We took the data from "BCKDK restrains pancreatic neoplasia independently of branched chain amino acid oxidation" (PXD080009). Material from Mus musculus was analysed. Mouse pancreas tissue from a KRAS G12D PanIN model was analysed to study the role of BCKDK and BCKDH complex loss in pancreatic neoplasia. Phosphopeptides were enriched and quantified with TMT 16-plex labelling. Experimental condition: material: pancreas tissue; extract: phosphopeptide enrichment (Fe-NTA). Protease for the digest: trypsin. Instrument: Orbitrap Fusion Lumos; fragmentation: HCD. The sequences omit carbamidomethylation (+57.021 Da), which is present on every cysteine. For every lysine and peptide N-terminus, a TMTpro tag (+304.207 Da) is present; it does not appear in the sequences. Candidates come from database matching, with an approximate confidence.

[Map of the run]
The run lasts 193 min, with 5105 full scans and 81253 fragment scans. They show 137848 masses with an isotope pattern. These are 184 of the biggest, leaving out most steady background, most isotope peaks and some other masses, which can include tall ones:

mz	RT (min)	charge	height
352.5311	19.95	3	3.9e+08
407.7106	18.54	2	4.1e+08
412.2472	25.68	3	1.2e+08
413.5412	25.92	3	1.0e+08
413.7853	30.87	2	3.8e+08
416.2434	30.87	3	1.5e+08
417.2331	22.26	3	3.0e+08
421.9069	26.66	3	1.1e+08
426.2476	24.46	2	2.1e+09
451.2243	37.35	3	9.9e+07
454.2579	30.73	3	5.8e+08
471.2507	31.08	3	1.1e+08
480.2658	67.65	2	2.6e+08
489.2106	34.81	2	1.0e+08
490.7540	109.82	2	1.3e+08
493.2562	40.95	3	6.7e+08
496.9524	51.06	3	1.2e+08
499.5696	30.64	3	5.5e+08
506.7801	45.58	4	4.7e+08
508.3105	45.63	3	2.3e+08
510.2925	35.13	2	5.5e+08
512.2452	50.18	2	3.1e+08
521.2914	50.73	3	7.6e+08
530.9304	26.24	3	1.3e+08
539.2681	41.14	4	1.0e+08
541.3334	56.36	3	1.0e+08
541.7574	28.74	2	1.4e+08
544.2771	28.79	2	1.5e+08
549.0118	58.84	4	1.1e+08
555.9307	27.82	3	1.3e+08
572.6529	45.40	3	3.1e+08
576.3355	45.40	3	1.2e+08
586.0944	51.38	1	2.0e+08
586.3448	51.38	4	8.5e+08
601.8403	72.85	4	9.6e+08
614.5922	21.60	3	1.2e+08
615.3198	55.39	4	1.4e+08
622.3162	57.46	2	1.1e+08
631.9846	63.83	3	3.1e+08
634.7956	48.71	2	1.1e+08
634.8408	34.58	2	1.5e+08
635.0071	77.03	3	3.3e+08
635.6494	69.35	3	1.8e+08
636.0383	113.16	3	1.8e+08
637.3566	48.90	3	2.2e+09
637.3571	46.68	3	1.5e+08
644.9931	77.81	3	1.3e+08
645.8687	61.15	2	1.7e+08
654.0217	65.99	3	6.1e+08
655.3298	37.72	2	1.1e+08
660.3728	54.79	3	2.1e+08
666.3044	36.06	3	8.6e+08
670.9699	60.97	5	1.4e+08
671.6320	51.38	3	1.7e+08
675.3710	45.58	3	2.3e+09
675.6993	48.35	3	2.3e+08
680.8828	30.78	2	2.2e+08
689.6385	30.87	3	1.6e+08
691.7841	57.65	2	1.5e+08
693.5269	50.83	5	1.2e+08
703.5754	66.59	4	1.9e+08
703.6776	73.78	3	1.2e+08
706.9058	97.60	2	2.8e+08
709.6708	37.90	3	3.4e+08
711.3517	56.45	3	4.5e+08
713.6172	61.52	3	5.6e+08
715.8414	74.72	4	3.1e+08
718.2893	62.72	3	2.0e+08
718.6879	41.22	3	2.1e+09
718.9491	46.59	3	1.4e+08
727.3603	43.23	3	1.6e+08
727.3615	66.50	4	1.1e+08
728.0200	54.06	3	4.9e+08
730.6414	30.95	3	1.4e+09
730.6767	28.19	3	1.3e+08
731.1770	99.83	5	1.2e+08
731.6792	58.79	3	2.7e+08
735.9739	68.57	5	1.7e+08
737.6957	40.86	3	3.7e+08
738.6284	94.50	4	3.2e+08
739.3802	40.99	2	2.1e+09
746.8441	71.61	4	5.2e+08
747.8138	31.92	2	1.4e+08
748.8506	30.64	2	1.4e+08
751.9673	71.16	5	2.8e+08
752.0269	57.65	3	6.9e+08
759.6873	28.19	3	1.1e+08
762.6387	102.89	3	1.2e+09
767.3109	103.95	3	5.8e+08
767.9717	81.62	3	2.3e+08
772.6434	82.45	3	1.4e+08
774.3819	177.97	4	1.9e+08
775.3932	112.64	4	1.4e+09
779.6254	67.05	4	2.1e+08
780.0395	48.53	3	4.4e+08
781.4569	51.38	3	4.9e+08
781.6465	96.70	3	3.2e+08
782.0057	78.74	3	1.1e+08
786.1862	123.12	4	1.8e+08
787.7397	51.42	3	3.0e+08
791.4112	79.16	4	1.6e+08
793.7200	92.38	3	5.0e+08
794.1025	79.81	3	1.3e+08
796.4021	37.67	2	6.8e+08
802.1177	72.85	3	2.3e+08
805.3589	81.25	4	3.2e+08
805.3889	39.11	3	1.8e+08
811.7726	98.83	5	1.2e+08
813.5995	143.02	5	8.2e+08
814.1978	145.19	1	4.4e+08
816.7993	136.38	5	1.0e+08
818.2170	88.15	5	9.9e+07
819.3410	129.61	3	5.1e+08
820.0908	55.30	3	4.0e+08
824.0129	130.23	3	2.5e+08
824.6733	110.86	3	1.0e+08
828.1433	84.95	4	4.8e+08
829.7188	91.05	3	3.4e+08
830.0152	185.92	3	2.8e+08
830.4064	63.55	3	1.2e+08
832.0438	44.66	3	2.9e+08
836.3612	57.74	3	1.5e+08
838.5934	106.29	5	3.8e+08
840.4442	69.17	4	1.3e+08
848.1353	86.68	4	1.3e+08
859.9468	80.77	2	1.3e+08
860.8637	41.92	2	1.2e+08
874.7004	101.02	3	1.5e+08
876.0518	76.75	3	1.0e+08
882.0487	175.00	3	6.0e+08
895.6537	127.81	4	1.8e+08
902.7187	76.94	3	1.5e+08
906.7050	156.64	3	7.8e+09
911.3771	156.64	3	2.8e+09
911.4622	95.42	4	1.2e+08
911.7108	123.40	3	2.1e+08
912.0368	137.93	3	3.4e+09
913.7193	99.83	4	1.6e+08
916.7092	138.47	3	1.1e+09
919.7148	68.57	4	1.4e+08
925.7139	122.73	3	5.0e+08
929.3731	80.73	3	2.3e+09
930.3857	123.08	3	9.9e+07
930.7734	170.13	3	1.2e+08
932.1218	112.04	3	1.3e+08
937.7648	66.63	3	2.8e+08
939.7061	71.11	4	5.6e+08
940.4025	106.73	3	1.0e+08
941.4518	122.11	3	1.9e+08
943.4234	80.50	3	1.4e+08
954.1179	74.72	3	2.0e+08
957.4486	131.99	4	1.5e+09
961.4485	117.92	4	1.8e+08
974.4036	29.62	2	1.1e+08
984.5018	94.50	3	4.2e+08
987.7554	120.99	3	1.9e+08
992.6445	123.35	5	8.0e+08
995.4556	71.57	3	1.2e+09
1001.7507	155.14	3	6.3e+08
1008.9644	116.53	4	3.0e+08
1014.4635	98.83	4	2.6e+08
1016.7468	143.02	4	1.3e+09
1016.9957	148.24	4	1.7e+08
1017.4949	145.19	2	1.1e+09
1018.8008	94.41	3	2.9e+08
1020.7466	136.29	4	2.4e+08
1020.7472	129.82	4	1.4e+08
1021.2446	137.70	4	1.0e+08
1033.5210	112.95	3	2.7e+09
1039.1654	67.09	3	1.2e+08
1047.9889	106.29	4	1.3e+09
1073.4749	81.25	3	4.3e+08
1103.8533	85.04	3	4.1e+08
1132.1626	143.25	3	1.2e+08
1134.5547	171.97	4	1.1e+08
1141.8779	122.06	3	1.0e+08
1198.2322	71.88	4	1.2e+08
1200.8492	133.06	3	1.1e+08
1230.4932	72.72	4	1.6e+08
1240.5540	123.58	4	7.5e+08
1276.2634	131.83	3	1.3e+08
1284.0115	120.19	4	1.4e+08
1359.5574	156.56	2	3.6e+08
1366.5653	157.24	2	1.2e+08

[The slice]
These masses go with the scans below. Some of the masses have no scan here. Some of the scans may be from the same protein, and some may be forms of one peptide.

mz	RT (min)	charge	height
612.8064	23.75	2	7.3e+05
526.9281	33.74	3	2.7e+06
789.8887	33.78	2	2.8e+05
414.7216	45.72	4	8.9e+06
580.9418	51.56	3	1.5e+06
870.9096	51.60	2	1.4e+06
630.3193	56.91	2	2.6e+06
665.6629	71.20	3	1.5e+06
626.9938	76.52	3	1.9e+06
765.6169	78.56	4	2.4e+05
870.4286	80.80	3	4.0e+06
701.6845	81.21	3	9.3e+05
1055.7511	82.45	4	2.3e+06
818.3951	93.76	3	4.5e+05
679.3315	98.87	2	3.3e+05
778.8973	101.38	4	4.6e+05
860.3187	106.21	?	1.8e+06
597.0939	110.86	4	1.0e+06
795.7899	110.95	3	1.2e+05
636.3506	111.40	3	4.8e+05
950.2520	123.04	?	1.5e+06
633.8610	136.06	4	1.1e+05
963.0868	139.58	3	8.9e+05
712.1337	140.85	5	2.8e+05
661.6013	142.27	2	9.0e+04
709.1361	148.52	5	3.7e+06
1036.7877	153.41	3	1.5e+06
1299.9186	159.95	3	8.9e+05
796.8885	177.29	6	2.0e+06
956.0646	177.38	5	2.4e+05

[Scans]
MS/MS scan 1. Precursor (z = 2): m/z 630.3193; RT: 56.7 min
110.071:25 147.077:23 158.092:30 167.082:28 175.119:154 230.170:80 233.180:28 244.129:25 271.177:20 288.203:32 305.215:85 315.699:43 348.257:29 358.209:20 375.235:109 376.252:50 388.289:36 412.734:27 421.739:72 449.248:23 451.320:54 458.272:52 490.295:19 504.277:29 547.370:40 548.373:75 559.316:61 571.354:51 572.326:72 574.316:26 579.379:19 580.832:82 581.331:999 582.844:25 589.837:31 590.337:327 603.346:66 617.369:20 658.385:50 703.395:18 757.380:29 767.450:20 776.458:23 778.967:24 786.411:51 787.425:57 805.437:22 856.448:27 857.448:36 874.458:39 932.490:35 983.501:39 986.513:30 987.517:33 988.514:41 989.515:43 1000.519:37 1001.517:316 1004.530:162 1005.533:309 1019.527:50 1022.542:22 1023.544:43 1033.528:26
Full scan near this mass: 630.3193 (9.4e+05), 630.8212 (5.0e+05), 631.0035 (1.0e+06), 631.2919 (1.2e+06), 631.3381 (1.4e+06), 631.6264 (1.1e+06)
Peak labels: y1 (175.119) | y2 (288.203) | y3 (375.235) | y4 (504.277) | y5 (603.346) | b1 (376.252) | b3 (490.295) | y1-NH3 (158.092) | y2-NH3 (271.177) | y3-NH3 (358.209) | y4-NH3++ (244.129) | y8-H3PO4 (786.411) | b4-H3PO4 (559.316) | b5-H3PO4 (658.385) | b6-H3PO4 (787.425) | b7-H3PO4 (874.458) | a1 (348.257) | precursor-H3PO4++ (581.331) | cleaved tag (305.215)
Assignment: AGGS(ph)VESLR
Assignment confidence: 0.99
From: SAM and SH3 domain-containing protein 1 (Sash1, P59808)

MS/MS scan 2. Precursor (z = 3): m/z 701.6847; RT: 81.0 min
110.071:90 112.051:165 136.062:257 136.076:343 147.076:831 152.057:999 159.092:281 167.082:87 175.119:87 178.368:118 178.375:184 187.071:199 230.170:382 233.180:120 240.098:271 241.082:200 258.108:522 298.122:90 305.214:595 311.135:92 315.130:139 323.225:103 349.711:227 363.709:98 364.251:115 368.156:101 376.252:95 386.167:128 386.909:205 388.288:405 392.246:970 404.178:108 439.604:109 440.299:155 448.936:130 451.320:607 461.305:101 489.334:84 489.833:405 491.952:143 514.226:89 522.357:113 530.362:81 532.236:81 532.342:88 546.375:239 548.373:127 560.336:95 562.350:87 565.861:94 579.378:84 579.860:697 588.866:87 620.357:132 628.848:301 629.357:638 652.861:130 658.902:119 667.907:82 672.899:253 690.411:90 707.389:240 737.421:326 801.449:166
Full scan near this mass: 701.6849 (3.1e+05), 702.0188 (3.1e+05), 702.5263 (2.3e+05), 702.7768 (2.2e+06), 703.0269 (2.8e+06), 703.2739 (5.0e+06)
Peak labels: y1 (147.076) | y4 (404.178) | y5 (532.236) | b1 (392.246) | b3 (560.336) | b6++ (628.848) | y2-H2O (258.108) | y3-H2O (315.130) | y4-H2O (386.167) | y5-H2O (514.226) | b4-H3PO4 (629.357) | b6-H3PO4++ (579.860) | b7-H3PO4++ (672.899) | b8-H3PO4++ (737.421) | b9-H3PO4++ (801.449) | a1 (364.251) | a2 (461.305) | a3 (532.342) | internal GE (187.071) | internal PK (530.362) | immonium W (159.092) | cleaved tag (305.214)
Assignment: SPAS(ph)PKWEQAGEQ
Assignment confidence: 0.99
From: Nestin (Nes, Q6P5H2)

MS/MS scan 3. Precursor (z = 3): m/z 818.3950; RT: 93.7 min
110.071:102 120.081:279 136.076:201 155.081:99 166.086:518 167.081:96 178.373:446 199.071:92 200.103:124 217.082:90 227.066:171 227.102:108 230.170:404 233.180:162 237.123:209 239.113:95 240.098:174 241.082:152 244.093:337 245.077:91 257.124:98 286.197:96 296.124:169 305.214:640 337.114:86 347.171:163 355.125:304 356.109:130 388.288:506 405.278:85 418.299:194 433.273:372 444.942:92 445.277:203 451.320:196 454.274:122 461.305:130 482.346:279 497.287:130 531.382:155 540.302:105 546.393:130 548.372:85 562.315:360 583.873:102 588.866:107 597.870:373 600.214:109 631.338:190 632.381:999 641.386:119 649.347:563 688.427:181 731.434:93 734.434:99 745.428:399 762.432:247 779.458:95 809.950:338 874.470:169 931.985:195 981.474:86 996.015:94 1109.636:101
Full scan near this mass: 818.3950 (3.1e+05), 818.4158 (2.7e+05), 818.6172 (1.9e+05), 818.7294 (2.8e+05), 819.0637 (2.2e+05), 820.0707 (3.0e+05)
Peak labels: y1 (166.086) | y2 (237.123) | b1 (433.273) | b2 (562.315) | b3 (649.347) | b4 (762.432) | b5++ (597.870) | y3-H2O (347.171) | b3-H2O (631.338) | b5-H2O++ (588.866) | b6-H3PO4++ (632.381) | b8-H3PO4++ (745.428) | b9-H3PO4++ (809.950) | b10-H3PO4++ (874.470) | b11-H3PO4++ (931.985) | b12-H3PO4++ (996.015) | a1 (405.278) | a4 (734.434) | internal ES-H2O (199.071) | internal QA (200.103) | internal ES (217.082) | internal ED-H2O (227.066) | internal PE (227.102) | internal DQ (244.093) | internal ED (245.077) | internal QQ (257.124) | internal LK (546.393) | internal PEEED (600.214) | immonium F (120.081) | cleaved tag (305.214)
Assignment: QESLKS(ph)PEEEDQQAF
Assignment confidence: 0.99
From: Nestin (Nes, Q6P5H2)

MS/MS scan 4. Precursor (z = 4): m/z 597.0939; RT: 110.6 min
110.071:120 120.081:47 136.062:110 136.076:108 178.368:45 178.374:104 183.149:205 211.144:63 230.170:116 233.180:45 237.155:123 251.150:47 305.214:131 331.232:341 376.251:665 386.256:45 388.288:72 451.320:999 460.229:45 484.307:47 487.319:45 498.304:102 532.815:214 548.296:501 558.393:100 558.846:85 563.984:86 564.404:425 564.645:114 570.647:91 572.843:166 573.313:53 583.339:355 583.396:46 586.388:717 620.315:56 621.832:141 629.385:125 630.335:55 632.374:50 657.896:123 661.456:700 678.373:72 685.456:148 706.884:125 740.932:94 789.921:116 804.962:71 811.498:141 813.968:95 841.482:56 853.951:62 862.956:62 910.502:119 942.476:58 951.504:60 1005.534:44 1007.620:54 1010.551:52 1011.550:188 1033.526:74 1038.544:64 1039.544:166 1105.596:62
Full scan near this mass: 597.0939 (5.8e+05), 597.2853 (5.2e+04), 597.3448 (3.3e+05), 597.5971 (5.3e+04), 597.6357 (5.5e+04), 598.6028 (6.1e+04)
Peak labels: y1 (451.320) | y2 (564.404) | y3 (661.456) | y3++ (331.232) | b1 (376.251) | b3 (586.388) | b4 (685.456) | b8 (1105.596) | b9++ (621.832) | b10++ (678.373) | b11++ (706.884) | b14++ (862.956) | y9-NH3++ (632.374) | b6-H3PO4 (811.498) | b8-H3PO4 (1007.620) | b9-H3PO4++ (572.843) | b10-H3PO4++ (629.385) | b11-H3PO4++ (657.896) | b13-H2O++ (789.921) | b14-H3PO4++ (813.968) | b14-H2O++ (853.951) | a3 (558.393) | internal PL-CO (183.149) | internal PL (211.144) | internal HL (251.150) | immonium H (110.071) | cleaved tag (305.214)
Assignment: APLVGS(ph)PVHLGPSQPLK
Assignment confidence: 0.99
From: Nestin (Nes, Q6P5H2)

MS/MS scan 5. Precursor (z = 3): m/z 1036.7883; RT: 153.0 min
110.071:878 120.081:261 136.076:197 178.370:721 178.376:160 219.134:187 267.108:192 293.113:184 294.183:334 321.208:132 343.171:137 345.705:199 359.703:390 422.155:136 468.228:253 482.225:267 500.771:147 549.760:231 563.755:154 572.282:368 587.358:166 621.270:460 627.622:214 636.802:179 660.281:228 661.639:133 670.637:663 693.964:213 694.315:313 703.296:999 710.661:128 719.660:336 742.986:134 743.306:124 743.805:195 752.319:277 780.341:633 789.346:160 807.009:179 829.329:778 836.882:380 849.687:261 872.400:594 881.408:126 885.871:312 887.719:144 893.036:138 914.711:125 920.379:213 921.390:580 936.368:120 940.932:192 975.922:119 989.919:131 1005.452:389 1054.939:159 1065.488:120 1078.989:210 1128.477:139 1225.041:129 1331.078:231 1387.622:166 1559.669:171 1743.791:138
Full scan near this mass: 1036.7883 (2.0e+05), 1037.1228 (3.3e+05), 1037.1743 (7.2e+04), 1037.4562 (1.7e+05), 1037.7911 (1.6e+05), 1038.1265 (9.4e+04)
Peak labels: y2 (219.134) | b3++ (343.171) | b5++ (482.225) | b6++ (563.755) | b7++ (621.270) | b9++ (743.306) | b11++ (829.329) | b12++ (885.871) | b13++ (921.390) | b14++ (989.919) | b3-H3PO4 (587.358) | b3-H3PO4++ (294.183) | b4-H3PO4++ (359.703) | b7-H3PO4++ (572.282) | b8-H3PO4++ (636.802) | b9-H3PO4 (1387.622) | b9-H3PO4++ (694.315) | b11-H3PO4 (1559.669) | b11-H3PO4++ (780.341) | b12-H3PO4++ (836.882) | b13-H3PO4 (1743.791) | b13-H3PO4++ (872.400) | b14-H3PO4++ (940.932) | b15-H3PO4++ (1005.452) | b16-H3PO4++ (1078.989) | b18-H3PO4++ (1225.041) | internal HE (267.108) | internal YE (293.113) | internal YEE (422.155) | immonium H (110.071) | immonium F (120.081) | immonium Y (136.076) | b9++ isotope (743.805)
Assignment: RGS(ph)MFYDEDGDLAHEFYEETIVT
Assignment confidence: 0.99
From: Tumor suppressor candidate 2 (Tusc2, Q9WVF8)

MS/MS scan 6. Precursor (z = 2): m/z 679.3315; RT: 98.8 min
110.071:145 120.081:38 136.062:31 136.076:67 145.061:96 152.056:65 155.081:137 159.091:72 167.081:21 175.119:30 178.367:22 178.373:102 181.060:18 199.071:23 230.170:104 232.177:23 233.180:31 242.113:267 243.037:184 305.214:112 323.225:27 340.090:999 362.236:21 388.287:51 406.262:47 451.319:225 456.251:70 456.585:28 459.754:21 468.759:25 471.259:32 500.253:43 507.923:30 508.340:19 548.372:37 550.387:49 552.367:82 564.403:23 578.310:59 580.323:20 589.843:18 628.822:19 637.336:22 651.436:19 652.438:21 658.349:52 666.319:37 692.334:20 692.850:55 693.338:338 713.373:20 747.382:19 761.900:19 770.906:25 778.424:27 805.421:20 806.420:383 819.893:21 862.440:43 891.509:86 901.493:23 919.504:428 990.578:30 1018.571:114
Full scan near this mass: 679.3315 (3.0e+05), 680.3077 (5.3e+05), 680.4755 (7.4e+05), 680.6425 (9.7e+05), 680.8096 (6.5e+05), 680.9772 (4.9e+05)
Peak labels: y2 (243.037) | y3 (340.090) | b1 (406.262) | b3 (578.310) | b4 (693.338) | b5 (806.420) | b6 (919.504) | b7 (1018.571) | y2-H3PO4 (145.061) | y3-H3PO4 (242.113) | b6-H2O (901.493) | a5 (778.424) | a6 (891.509) | a7 (990.578) | internal PG (155.081) | cleaved tag (305.214)
Assignment: TGDDLLVPGS(ph)
Assignment confidence: 0.99
From: Proto-oncogene FRAT1 (Frat1, P70339)

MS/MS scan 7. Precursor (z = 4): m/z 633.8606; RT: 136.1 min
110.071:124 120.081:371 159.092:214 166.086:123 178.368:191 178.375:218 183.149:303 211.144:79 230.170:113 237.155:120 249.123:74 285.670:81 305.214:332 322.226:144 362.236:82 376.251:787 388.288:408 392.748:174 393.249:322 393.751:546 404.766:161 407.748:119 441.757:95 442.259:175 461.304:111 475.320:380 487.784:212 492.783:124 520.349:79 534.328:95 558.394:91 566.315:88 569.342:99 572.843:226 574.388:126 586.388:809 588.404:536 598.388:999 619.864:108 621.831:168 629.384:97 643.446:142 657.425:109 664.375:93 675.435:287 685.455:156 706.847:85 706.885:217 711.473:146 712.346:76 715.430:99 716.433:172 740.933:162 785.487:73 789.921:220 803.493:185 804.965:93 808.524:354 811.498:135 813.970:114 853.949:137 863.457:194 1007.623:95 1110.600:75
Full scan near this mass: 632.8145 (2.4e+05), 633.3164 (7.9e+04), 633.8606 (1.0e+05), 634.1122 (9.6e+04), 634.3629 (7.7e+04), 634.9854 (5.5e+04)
Relative to scan 4, this peptide measures about 147.07 Da heavier. The peaks in common include that scan's b1, b3, b4, b9++ and b11++. Moved by the same mass, divided by the ion's charge: scan 4's y1 to 598.388 (y2 here), y2 to 711.473 (y3 here), y3 to 808.524 (y4 here), y3++ to 404.766 (y4++ here).
Peak labels: y1 (166.086) | y2 (598.388) | y3 (711.473) | y4 (808.524) | y4++ (404.766) | b1 (376.251) | b3 (586.388) | b4 (685.455) | b9++ (621.831) | b11++ (706.885) | b6-H3PO4 (811.498) | b8-H3PO4 (1007.623) | b9-H3PO4++ (572.843) | b10-H3PO4++ (629.384) | b13-H2O++ (789.921) | b14-H3PO4++ (813.970) | b14-H2O++ (853.949) | a3 (558.394) | internal PL-CO (183.149) | internal PL (211.144) | internal PLK (643.446) | immonium H (110.071) | immonium F (120.081) | cleaved tag (305.214)
Assignment: APLVGS(ph)PVHLGPSQPLKF
Assignment confidence: 0.99
From: Nestin (Nes, Q6P5H2)

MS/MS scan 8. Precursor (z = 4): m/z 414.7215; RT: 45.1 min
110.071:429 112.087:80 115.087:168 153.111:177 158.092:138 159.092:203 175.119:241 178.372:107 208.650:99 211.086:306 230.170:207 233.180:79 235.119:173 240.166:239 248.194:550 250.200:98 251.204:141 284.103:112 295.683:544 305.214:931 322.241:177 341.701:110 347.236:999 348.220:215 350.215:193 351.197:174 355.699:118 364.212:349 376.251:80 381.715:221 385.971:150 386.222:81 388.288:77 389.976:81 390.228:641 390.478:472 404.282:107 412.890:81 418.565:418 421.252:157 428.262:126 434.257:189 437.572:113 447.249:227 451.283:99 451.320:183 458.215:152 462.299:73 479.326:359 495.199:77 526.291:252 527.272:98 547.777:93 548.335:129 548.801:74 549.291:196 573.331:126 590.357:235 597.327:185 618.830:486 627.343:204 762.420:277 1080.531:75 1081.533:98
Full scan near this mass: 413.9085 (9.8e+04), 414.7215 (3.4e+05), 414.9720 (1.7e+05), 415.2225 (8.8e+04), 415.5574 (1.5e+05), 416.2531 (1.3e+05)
Peak labels: y7++ (618.830) | y7+++ (412.890) | b4 (762.420) | b4++ (381.715)
Assignment: DREGYLS(ph)K
Assignment confidence: 0.20
Other contenders: DREGY(ph)LSK - 0.10
From: 1-acylglycerol-3-phosphate O-acyltransferase Pnpla3 (Pnpla3, Q91WW7), if the peptide is right

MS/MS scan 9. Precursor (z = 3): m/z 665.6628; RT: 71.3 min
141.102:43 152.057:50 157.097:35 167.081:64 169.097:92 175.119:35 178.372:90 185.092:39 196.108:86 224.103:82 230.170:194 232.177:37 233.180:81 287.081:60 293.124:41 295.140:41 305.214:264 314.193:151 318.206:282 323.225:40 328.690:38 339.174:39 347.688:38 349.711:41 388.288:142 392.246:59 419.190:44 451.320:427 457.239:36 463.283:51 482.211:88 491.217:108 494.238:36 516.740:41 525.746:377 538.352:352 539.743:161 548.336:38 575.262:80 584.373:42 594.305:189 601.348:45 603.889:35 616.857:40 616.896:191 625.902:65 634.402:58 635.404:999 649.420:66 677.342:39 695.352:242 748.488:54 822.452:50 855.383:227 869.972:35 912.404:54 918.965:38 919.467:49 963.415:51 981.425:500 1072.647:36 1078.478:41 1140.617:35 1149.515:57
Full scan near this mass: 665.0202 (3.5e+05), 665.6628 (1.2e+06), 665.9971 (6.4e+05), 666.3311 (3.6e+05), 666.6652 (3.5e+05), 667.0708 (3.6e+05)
Peak labels: y1 (451.320) | y2 (538.352) | y3 (635.404) | y3++ (318.206) | y4 (748.488) | b1 (392.246) | b3 (594.305) | b4 (695.352) | b5 (855.383) | b6 (912.404) | b4-H2O (677.342) | b7-H3PO4 (981.425) | b8-H3PO4 (1078.478) | b9-H3PO4 (1149.515) | internal PA-CO (141.102) | internal PS-CO (157.097) | internal PS-H2O (167.081) | internal PA (169.097) | internal PS (185.092) | cleaved tag (305.214)
Assignment: SSDTCGS(ph)PALPSK
Assignment confidence: 0.99
From: Amyloid beta A4 precursor protein-binding family B member 1-interacting protein (Apbb1ip, Q8R5A3)

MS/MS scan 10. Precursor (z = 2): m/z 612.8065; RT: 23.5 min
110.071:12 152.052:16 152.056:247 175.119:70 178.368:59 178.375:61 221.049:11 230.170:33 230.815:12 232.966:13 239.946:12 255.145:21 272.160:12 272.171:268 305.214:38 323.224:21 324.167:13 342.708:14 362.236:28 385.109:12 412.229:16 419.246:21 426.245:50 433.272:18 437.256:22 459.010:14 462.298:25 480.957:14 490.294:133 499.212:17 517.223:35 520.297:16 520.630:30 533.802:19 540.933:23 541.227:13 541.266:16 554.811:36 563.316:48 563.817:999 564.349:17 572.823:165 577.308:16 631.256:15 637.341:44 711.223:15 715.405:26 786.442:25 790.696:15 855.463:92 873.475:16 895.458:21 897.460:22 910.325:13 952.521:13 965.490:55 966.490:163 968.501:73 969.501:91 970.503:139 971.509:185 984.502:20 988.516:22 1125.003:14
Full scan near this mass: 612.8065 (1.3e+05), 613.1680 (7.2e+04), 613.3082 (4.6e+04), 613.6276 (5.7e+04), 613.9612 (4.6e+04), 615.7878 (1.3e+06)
Peak labels: y1 (175.119) | y2 (272.171) | b1 (362.236) | b2 (490.294) | b4 (715.405) | b5 (786.442) | y2-NH3 (255.145) | y4-H3PO4 (412.229) | y6-H3PO4 (637.341) | b6-H3PO4 (855.463) | b7-H3PO4 (952.521) | a2 (462.298) | precursor-H3PO4++ (563.817) | cleaved tag (305.214)
Assignment: GQPQAS(ph)PR
Assignment confidence: 0.99
From: Growth factor receptor-bound protein 10 (Grb10, Q60760)

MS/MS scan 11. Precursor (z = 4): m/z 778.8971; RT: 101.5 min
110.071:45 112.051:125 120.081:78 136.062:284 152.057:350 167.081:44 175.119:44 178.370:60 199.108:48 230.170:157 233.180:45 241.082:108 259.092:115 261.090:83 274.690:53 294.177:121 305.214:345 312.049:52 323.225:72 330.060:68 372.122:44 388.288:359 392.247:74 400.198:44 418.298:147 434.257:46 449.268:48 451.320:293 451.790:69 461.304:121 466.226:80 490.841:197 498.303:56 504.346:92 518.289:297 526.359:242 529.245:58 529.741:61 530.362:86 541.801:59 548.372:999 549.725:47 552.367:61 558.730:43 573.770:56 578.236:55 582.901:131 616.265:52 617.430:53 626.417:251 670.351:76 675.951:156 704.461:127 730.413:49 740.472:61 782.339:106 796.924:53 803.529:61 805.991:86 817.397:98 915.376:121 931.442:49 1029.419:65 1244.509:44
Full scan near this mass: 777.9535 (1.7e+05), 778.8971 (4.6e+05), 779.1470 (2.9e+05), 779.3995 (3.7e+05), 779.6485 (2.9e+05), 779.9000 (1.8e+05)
Peak labels: y1 (451.320) | y2 (548.372) | y2++ (274.690) | y3++ (490.841) | y4++ (526.359) | y5++ (582.901) | y6++ (626.417) | y7++ (675.951) | y8++ (740.472) | y9++ (805.991) | b1 (392.247) | b2 (449.268) | b3 (616.265) | b6 (915.376) | b7 (1029.419) | b10 (1244.509) | y2-H2O (530.362) | b3-H3PO4 (518.289) | b5-H2O (782.339) | b6-H3PO4 (817.397) | b7-H3PO4 (931.442) | internal EE-H2O (241.082) | internal EE (259.092) | internal EM (261.090) | internal AK (504.346) | internal LAK (617.430) | internal SLAK (704.461) | cleaved tag (305.214)
Assignment: SGS(ph)PSDNSGAEEMEVSLAKPK
Assignment confidence: 0.99
From: RAC-alpha serine/threonine-protein kinase (Akt1, P31750)

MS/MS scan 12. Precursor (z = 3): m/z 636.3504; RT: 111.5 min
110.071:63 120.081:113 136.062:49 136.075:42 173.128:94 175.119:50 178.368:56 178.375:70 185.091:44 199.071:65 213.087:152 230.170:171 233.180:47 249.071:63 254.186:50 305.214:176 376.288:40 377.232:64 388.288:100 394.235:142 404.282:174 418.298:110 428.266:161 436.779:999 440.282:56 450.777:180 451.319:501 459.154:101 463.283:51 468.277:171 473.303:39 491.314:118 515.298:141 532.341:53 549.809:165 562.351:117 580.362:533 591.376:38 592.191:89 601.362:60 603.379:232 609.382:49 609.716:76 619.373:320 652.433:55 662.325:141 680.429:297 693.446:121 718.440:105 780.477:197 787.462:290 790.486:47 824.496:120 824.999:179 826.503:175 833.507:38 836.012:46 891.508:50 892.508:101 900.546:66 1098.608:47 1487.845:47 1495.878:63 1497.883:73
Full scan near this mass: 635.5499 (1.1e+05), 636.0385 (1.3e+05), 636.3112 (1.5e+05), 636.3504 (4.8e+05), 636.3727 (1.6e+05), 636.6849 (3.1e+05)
Peak labels: y1 (451.319) | y2 (580.362) | y3 (693.446) | y4 (780.477) | b1 (404.282) | b2 (491.314) | b3 (619.373) | b4 (718.440) | y2-H2O (562.351) | y5-H2O (891.508) | b2-H2O (473.303) | b3-H2O (601.362) | b5-H3PO4 (787.462) | b6-H3PO4 (900.546) | a1 (376.288) | a3 (591.376) | cleaved tag (305.214)
Assignment: VSQVS(ph)LESLEK
Assignment confidence: 0.99
From: Nestin (Nes, Q6P5H2)

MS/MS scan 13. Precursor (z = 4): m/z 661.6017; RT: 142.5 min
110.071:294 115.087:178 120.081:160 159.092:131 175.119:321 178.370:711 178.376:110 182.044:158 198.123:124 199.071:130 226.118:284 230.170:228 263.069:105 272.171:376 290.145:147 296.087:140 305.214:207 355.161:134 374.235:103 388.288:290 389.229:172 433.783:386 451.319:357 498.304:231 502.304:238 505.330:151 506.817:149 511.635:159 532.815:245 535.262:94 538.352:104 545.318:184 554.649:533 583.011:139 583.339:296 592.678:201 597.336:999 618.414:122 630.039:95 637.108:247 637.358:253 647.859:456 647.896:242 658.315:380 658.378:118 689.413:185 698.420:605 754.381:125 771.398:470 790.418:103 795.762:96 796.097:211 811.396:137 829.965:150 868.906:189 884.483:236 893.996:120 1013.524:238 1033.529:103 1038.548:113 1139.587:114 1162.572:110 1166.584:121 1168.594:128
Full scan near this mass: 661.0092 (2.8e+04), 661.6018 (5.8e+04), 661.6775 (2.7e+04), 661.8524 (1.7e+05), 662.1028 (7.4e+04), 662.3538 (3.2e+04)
Peak labels: y1 (175.119) | y2 (290.145) | b2 (505.330) | b3 (618.414) | b6++ (647.896) | b7++ (698.420) | b8+++ (511.635) | b9+++ (554.649) | b11+++ (630.039) | y6-H3PO4 (658.315) | y7-H3PO4 (771.398) | y8-H3PO4 (884.483) | y9-H3PO4 (1013.524) | b7-H2O++ (689.413) | precursor-H3PO4++++ (637.108) | immonium H (110.071) | cleaved tag (305.214) | precursor-H3PO4++++ isotope (637.358)
Assignment: SLLEDKTHEILGS(ph)LEDR
Assignment confidence: 0.99
From: Nestin (Nes, Q6P5H2)

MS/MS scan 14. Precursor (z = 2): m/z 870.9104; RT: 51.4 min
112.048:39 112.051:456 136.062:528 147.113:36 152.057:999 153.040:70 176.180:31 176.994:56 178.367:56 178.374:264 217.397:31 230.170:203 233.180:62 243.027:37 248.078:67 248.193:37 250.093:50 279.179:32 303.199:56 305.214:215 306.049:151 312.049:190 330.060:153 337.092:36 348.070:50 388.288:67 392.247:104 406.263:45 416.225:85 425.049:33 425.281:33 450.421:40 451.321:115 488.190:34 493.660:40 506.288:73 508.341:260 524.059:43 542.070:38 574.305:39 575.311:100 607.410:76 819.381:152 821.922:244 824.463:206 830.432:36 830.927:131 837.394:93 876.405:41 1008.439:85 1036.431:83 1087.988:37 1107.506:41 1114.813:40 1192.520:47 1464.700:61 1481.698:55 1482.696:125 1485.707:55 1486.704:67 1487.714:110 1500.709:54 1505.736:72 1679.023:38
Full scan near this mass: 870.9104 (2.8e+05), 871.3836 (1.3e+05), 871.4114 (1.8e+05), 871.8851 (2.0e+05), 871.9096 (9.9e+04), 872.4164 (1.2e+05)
Peak labels: y1 (451.321) | y2 (508.341) | y3 (607.410) | y5 (824.463) | b1 (392.247) | b2 (506.288) | b3-H3PO4 (575.311) | b5-H3PO4 (819.381) | b6-H3PO4 (876.405) | b7-H3PO4 (1036.431) | b9-H3PO4 (1192.520) | precursor-H3PO4++ (821.922) | cleaved tag (305.214)
Assignment: SNS(ph)EDGCVGK
Assignment confidence: 0.99
From: SAM and SH3 domain-containing protein 1 (Sash1, P59808)

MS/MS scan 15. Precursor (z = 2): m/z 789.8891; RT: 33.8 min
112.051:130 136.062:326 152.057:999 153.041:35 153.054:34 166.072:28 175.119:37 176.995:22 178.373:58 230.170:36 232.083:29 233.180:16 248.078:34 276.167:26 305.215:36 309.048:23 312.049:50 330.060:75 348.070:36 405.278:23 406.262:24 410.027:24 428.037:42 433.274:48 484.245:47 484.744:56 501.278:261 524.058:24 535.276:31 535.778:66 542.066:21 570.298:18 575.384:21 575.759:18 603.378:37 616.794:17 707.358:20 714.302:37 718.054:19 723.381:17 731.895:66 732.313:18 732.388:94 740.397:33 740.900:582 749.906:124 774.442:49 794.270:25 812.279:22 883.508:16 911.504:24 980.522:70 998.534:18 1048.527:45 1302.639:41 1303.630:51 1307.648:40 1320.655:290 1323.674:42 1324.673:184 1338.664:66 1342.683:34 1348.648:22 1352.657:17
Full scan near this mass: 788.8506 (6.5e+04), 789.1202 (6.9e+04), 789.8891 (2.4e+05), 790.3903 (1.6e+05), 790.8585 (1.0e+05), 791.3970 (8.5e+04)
Peak labels: y1 (175.119) | y2 (276.167) | y5 (501.278) | b1 (433.274) | b3 (603.378) | b5 (774.442) | b6 (911.504) | b9++ (616.794) | y6-H3PO4 (570.298) | y7-H3PO4 (707.358) | y11-H3PO4 (1048.527) | b7-H3PO4 (980.522) | a1 (405.278) | a3 (575.384) | a6 (883.508) | precursor-H3PO4++ (740.900) | cleaved tag (305.215)
Assignment: QGLGNHS(ph)PGATR
Assignment confidence: 0.99
From: Amyloid beta A4 precursor protein-binding family B member 1-interacting protein (Apbb1ip, Q8R5A3)

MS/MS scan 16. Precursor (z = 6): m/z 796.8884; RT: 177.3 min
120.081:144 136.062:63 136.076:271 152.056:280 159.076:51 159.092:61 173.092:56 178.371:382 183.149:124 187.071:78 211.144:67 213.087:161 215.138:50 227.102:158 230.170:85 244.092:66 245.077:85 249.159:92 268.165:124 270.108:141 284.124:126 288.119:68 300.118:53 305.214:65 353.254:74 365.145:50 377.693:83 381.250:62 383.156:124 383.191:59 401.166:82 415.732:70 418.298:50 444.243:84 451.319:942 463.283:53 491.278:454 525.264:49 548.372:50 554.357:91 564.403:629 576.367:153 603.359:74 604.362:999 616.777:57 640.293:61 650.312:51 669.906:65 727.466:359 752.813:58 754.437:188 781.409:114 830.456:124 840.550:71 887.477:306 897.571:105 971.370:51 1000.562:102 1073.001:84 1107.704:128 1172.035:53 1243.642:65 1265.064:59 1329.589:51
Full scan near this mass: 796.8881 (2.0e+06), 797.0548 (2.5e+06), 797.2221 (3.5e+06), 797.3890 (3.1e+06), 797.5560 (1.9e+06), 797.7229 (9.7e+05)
Peak labels: y1 (451.319) | y2 (564.403) | y3 (727.466) | y4 (840.550) | y5 (897.571) | y7 (1107.704) | y7++ (554.357) | y11++ (754.437) | b2 (491.278) | b3 (604.362) | b5 (830.456) | b6 (887.477) | b7 (1000.562) | b9 (1243.642) | b16++ (1073.001) | b18-H3PO4++ (1172.035) | b20-H3PO4++ (1265.064) | b21-H3PO4++ (1329.589) | a2 (463.283) | a3 (576.367) | internal EG-CO (159.076) | internal IP-CO (183.149) | internal EG (187.071) | internal IP (211.144) | internal PD (213.087) | internal TL (215.138) | internal PE (227.102) | internal QD (244.092) | internal ED (245.077) | internal PLG (268.165) | internal GET-H2O (270.108) | internal PEG (284.124) | internal GET (288.119) | internal PDS (300.118) | internal PLGL (381.250) | internal PDST (401.166) | internal PEGLQ (525.264) | internal PEGLQD (640.293) | immonium Y (136.076) | immonium W (159.092) | cleaved tag (305.214)
Assignment: GEIPEGLQDWEEGREDS(ph)EADELGETLPDSTPLGLYLK
Assignment confidence: 0.90
From: Nestin (Nes, Q6P5H2)

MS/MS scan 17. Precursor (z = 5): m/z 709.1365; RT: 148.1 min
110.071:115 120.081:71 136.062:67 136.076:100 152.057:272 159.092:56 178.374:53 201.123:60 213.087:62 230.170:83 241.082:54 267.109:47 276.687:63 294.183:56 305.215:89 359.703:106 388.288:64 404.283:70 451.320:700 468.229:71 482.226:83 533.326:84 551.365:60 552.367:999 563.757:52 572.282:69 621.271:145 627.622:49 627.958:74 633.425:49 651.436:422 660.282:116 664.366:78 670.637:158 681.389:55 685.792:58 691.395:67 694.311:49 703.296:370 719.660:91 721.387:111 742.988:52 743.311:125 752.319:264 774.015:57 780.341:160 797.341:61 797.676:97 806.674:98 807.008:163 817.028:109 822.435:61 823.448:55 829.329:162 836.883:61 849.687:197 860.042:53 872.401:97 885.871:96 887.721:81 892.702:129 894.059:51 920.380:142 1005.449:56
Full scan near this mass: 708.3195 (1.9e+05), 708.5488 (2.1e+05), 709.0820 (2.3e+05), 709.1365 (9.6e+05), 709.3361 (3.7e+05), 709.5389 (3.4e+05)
Peak labels: y1 (451.320) | y2 (552.367) | y2++ (276.687) | y3 (651.436) | b5++ (482.226) | b6++ (563.757) | b7++ (621.271) | b8++ (685.792) | b9++ (743.311) | b11++ (829.329) | b12++ (885.871) | b14+++ (660.282) | b15+++ (703.296) | b16+++ (752.319) | b17+++ (806.674) | b18+++ (849.687) | b19+++ (892.702) | y3-H2O (633.425) | b3-H3PO4++ (294.183) | b4-H3PO4++ (359.703) | b7-H3PO4++ (572.282) | b9-H3PO4++ (694.311) | b11-H3PO4++ (780.341) | b12-H3PO4++ (836.883) | b13-H3PO4++ (872.401) | b15-H3PO4++ (1005.449) | internal VT (201.123) | internal HE (267.109) | immonium H (110.071) | immonium F (120.081) | immonium Y (136.076) | cleaved tag (305.215) | b17+++ isotope (807.008)
Assignment: RGS(ph)MFYDEDGDLAHEFYEETIVTK via the M+1 peak
Assignment confidence: 0.99
From: Tumor suppressor candidate 2 (Tusc2, Q9WVF8)

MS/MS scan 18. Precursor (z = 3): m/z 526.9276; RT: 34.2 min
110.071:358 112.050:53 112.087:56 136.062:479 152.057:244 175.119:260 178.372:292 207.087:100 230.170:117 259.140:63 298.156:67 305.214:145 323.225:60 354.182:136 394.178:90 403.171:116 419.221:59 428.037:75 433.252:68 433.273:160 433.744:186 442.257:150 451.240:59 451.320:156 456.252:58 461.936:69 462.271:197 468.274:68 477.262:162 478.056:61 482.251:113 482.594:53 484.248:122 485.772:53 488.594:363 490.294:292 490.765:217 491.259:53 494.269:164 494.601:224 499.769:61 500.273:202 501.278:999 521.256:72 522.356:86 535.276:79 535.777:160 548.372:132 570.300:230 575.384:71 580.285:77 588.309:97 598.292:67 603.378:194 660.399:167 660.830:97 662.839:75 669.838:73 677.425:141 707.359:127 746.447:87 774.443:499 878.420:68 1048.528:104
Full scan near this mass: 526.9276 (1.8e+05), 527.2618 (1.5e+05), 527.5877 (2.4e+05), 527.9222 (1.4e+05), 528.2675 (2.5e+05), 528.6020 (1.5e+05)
Same neutral mass as scan 15, at another charge and at about the same time. Shared peaks include that scan's b1, b3, b5, y1 and y5.
Peak labels: y1 (175.119) | y5 (501.278) | y7++ (403.171) | b1 (433.273) | b2 (490.294) | b3 (603.378) | b4 (660.399) | b5 (774.443) | b6++ (456.252) | y2-NH3 (259.140) | y5-NH3 (484.248) | y6-H3PO4 (570.300) | y7-H3PO4 (707.359) | y7-H3PO4++ (354.182) | y9-H3PO4 (878.420) | y11-H3PO4 (1048.528) | b7-H3PO4++ (490.765) | a3 (575.384) | a5 (746.447) | precursor-H3PO4+++ (494.269) | precursor-NH3+++ (521.256) | immonium H (110.071) | immonium R-NH3 (112.087) | cleaved tag (305.214) | precursor-H3PO4+++ isotope (494.601)
Assignment: QGLGNHS(ph)PGATR
Assignment confidence: 0.99
From: Amyloid beta A4 precursor protein-binding family B member 1-interacting protein (Apbb1ip, Q8R5A3)

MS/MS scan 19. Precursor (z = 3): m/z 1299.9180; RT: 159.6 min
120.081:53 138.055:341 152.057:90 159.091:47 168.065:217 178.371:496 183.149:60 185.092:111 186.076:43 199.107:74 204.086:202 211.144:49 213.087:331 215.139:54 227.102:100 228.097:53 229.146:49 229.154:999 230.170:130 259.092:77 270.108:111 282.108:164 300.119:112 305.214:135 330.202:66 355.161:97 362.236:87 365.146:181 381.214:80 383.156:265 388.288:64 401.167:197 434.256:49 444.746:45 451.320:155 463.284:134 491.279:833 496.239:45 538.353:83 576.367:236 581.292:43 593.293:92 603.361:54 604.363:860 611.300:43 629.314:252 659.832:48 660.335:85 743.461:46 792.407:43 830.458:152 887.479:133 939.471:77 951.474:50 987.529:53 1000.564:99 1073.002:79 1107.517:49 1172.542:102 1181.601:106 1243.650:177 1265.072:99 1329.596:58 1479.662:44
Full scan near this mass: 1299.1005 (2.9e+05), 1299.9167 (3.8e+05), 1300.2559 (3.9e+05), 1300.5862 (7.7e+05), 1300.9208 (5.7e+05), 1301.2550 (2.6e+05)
Against scan 16, the neutral mass is about 878.55 Da lighter. The peaks in common include scan 16's b2, b3, b5, b6, b7, b9 and b16++. Moved by the same mass: scan 16's y7 to 229.154 (y2 here).
Peak labels: y2 (229.154) | y3 (330.202) | y6 (629.314) | b1 (362.236) | b2 (491.279) | b3 (604.363) | b5 (830.458) | b6 (887.479) | b7 (1000.564) | b9 (1243.650) | b16++ (1073.002) | y2-H2O (211.144) | y6-H2O (611.300) | b17-H3PO4++ (1107.517) | b20-H3PO4++ (1265.072) | b21-H3PO4++ (1329.596) | a2 (463.284) | a3 (576.367) | internal PD-CO (185.092) | internal TP (199.107) | internal PD (213.087) | internal TL (215.139) | internal PE (227.102) | internal EE (259.092) | internal PDS-H2O (282.108) | internal PDS (300.119) | internal PDST (401.167) | immonium W (159.091) | cleaved tag (305.214)
Assignment: GEIPEGLQDWEEGREDS(ph)EADELGETLPDSTPL
Assignment confidence: 0.90
From: Nestin (Nes, Q6P5H2)

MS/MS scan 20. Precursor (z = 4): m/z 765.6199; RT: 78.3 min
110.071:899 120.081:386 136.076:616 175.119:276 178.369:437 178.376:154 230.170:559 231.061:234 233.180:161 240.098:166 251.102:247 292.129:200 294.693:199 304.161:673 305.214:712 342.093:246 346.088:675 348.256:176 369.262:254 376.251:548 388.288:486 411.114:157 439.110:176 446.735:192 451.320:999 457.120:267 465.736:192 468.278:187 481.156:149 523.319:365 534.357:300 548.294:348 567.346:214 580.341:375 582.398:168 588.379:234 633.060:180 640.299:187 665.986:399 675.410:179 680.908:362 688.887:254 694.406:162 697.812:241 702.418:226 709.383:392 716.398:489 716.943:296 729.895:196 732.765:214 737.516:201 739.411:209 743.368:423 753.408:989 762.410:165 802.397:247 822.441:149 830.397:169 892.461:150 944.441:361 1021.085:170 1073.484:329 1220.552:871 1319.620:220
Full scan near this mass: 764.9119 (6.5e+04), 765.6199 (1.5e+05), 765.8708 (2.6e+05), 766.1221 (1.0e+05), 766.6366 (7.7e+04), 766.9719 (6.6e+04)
Peak labels: y1 (175.119) | y2 (304.161) | y6 (743.368) | y7 (830.397) | y8 (944.441) | y9 (1073.484) | y10 (1220.552) | y11 (1319.620) | b1 (737.516) | b1++ (369.262) | b9++ (802.397) | b5-H3PO4++ (567.346) | b8-H3PO4++ (688.887) | b9-H3PO4++ (753.408) | immonium H (110.071) | immonium F (120.081) | cleaved tag (305.214)
Assignment: KPS(ph)TEGGEEHVFENSPVQDER
Assignment confidence: 0.70
Other contenders: KPST(ph)EGGEEHVFENSPVQDER - 0.30
From: a variant or close relative of SAM and SH3 domain-containing protein 1 (Sash1, P59808)

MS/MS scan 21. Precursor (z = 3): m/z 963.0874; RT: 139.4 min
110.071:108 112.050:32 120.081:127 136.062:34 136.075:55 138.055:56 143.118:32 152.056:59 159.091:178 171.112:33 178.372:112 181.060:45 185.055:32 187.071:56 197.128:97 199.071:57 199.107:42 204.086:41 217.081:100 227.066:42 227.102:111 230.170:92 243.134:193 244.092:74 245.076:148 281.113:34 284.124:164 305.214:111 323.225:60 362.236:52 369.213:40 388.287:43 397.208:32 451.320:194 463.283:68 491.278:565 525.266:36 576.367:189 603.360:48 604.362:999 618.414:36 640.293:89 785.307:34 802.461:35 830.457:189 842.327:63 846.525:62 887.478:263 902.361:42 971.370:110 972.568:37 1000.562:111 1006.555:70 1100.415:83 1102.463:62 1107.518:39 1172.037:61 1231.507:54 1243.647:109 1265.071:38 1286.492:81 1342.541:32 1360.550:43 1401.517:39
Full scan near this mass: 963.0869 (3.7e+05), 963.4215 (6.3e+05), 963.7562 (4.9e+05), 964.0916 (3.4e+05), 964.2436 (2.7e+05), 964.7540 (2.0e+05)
Against scan 19, this peptide measures about 1010.49 Da lighter. Shared peaks include that scan's b1, b2, b3, b5, b6, b7 and b9.
Peak labels: b1 (362.236) | b2 (491.278) | b3 (604.362) | b5 (830.457) | b6 (887.478) | b7 (1000.562) | b9 (1243.647) | y2-H2O (243.134) | y10-H3PO4 (1102.463) | y11-H3PO4 (1231.507) | y12-H3PO4 (1360.550) | b17-H3PO4++ (1107.518) | b18-H3PO4++ (1172.037) | b20-H3PO4++ (1265.071) | a2 (463.283) | a3 (576.367) | a5 (802.461) | a7 (972.568) | internal GL-CO (143.118) | internal GL (171.112) | internal EG (187.071) | internal PE-CO (199.107) | internal ED-CO (217.081) | internal ED-H2O (227.066) | internal PE (227.102) | internal QD (244.092) | internal ED (245.076) | internal PEG (284.124) | internal IPEG (397.208) | internal PEGLQ (525.266) | internal PEGLQD (640.293) | immonium W (159.091) | cleaved tag (305.214)
Assignment: GEIPEGLQDWEEGREDS(ph)EADEL
Assignment confidence: 0.99
From: Nestin (Nes, Q6P5H2)

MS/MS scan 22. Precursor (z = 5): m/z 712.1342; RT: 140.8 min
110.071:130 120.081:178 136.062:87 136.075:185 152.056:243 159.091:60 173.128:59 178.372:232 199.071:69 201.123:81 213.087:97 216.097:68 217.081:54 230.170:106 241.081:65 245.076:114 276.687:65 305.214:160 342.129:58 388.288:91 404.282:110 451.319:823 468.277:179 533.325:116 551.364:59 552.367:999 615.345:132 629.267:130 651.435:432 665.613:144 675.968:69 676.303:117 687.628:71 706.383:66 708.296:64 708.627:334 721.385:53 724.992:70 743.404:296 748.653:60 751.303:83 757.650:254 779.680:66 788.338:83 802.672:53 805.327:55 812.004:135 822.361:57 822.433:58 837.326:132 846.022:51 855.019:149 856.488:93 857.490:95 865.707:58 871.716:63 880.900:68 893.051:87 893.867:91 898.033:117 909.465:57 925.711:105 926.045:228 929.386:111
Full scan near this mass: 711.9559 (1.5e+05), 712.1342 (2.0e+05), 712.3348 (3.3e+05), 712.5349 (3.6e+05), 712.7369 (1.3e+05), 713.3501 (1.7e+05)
Peak labels: y1 (451.319) | y2 (552.367) | y2++ (276.687) | y3 (651.435) | b7++ (629.267) | b9++ (751.303) | b11++ (837.326) | b12++ (893.867) | b13++ (929.386) | b14+++ (665.613) | b15+++ (708.627) | b16+++ (757.650) | b17+++ (812.004) | b18+++ (855.019) | b19+++ (898.033) | internal VT-CO (173.128) | internal VT (201.123) | internal DE-CO (217.081) | internal DE (245.076) | immonium H (110.071) | immonium F (120.081) | immonium Y (136.075) | cleaved tag (305.214)
Assignment: RGSM(ox)FY(ph)DEDGDLAHEFYEETIVTK
Assignment confidence: 0.70
Other contenders: RGS(ph)M(ox)FYDEDGDLAHEFYEETIVTK - 0.30
From: Tumor suppressor candidate 2 (Tusc2, Q9WVF8)

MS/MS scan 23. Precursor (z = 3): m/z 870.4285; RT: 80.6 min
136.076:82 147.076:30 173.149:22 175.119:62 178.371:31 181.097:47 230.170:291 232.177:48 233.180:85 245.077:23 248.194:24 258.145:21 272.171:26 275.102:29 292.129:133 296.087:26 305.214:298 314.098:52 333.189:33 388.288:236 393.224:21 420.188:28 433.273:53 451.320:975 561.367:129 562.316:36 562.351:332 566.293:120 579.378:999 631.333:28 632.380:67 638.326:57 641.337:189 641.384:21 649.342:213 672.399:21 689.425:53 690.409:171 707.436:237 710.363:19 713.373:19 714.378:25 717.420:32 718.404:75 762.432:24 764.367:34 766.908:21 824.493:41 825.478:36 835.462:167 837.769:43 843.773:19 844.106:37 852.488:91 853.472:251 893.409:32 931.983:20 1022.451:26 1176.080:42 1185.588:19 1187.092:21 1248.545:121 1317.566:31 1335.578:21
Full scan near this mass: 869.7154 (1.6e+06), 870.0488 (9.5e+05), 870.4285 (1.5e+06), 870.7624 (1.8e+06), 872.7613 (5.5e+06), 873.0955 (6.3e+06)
Compared with scan 3, this peptide measures about 156.10 Da heavier. The peaks in common include that scan's b1, b2, b3 and b4. Moved by the same mass: scan 3's y2 to 393.224 (y3 here).
Peak labels: y1 (175.119) | y3 (393.224) | y6 (764.367) | y7 (893.409) | y8 (1022.451) | y10 (1248.545) | b1 (433.273) | b2 (562.316) | b3 (649.342) | b4 (762.432) | y11-H3PO4 (1317.566) | b3-H2O (631.333) | b6-H3PO4++ (632.380) | b11-H3PO4++ (931.983) | precursor-H3PO4+++ (837.769) | cleaved tag (305.214)
Assignment: QESLKS(ph)PEEEDQQAFR
Assignment confidence: 0.65
Other contenders: QES(ph)LKSPEEEDQQAFR - 0.25
From: Nestin (Nes, Q6P5H2)

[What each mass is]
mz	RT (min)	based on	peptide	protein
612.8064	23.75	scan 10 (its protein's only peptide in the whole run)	GQPQAS(ph)PR	Grb10 (rests on one peptide)
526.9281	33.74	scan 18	QGLGNHS(ph)PGATR	Apbb1ip
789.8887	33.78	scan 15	QGLGNHS(ph)PGATR	Apbb1ip
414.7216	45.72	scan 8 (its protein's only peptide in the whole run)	DREGYLS(ph)K (only a guess)	Pnpla3, if the peptide is right (rests on one peptide)
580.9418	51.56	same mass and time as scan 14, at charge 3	SNS(ph)EDGCVGK	Sash1
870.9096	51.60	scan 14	SNS(ph)EDGCVGK	Sash1
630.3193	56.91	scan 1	AGGS(ph)VESLR	Sash1
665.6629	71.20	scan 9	SSDTCGS(ph)PALPSK	Apbb1ip
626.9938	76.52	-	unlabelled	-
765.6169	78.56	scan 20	KPS(ph)TEGGEEHVFENSPVQDER (site uncertain)	a variant or close relative of Sash1
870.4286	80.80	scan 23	QESLKS(ph)PEEEDQQAFR (site uncertain)	Nes
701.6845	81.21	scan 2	SPAS(ph)PKWEQAGEQ	Nes
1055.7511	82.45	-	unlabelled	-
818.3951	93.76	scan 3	QESLKS(ph)PEEEDQQAF	Nes
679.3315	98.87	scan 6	TGDDLLVPGS(ph)	Frat1
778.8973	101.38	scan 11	SGS(ph)PSDNSGAEEMEVSLAKPK	Akt1
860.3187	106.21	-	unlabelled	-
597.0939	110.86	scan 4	APLVGS(ph)PVHLGPSQPLK	Nes
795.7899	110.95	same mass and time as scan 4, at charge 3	APLVGS(ph)PVHLGPSQPLK	Nes
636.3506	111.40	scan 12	VSQVS(ph)LESLEK	Nes
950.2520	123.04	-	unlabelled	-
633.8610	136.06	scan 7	APLVGS(ph)PVHLGPSQPLKF	Nes
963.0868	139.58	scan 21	GEIPEGLQDWEEGREDS(ph)EADEL	Nes
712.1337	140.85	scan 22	RGSM(ox)FY(ph)DEDGDLAHEFYEETIVTK (site uncertain)	Tusc2
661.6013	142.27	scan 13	SLLEDKTHEILGS(ph)LEDR	Nes
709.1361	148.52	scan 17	RGS(ph)MFYDEDGDLAHEFYEETIVTK via the M+1 peak	Tusc2
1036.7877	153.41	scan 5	RGS(ph)MFYDEDGDLAHEFYEETIVT	Tusc2
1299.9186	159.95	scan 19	GEIPEGLQDWEEGREDS(ph)EADELGETLPDSTPL	Nes
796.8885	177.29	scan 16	GEIPEGLQDWEEGREDS(ph)EADELGETLPDSTPLGLYLK	Nes
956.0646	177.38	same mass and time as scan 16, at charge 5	GEIPEGLQDWEEGREDS(ph)EADELGETLPDSTPLGLYLK	Nes

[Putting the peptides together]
- Scans 1, 14 and 20: 3 peptides of SAM and SH3 domain-containing protein 1 (Sash1, P59808) or of its close relatives.
- Scans 2, 3, 4, 7, 12, 13, 16, 19, 21 and 23: 10 peptides of Nestin (Nes, Q6P5H2). These scans cover residues 726-741, 879-889, 907-923, 1525-1574 and 1832-1849 of its 1864 residues.
- Scans 5, 17 and 22: 2 peptides of Tumor suppressor candidate 2 (Tusc2, Q9WVF8). These scans cover residues 48-71 of its 110 residues.
- Scans 9, 15 and 18: 2 peptides of Amyloid beta A4 precursor protein-binding family B member 1-interacting protein (Apbb1ip, Q8R5A3). These scans cover residues 501-512 and 531-543 of its 670 residues.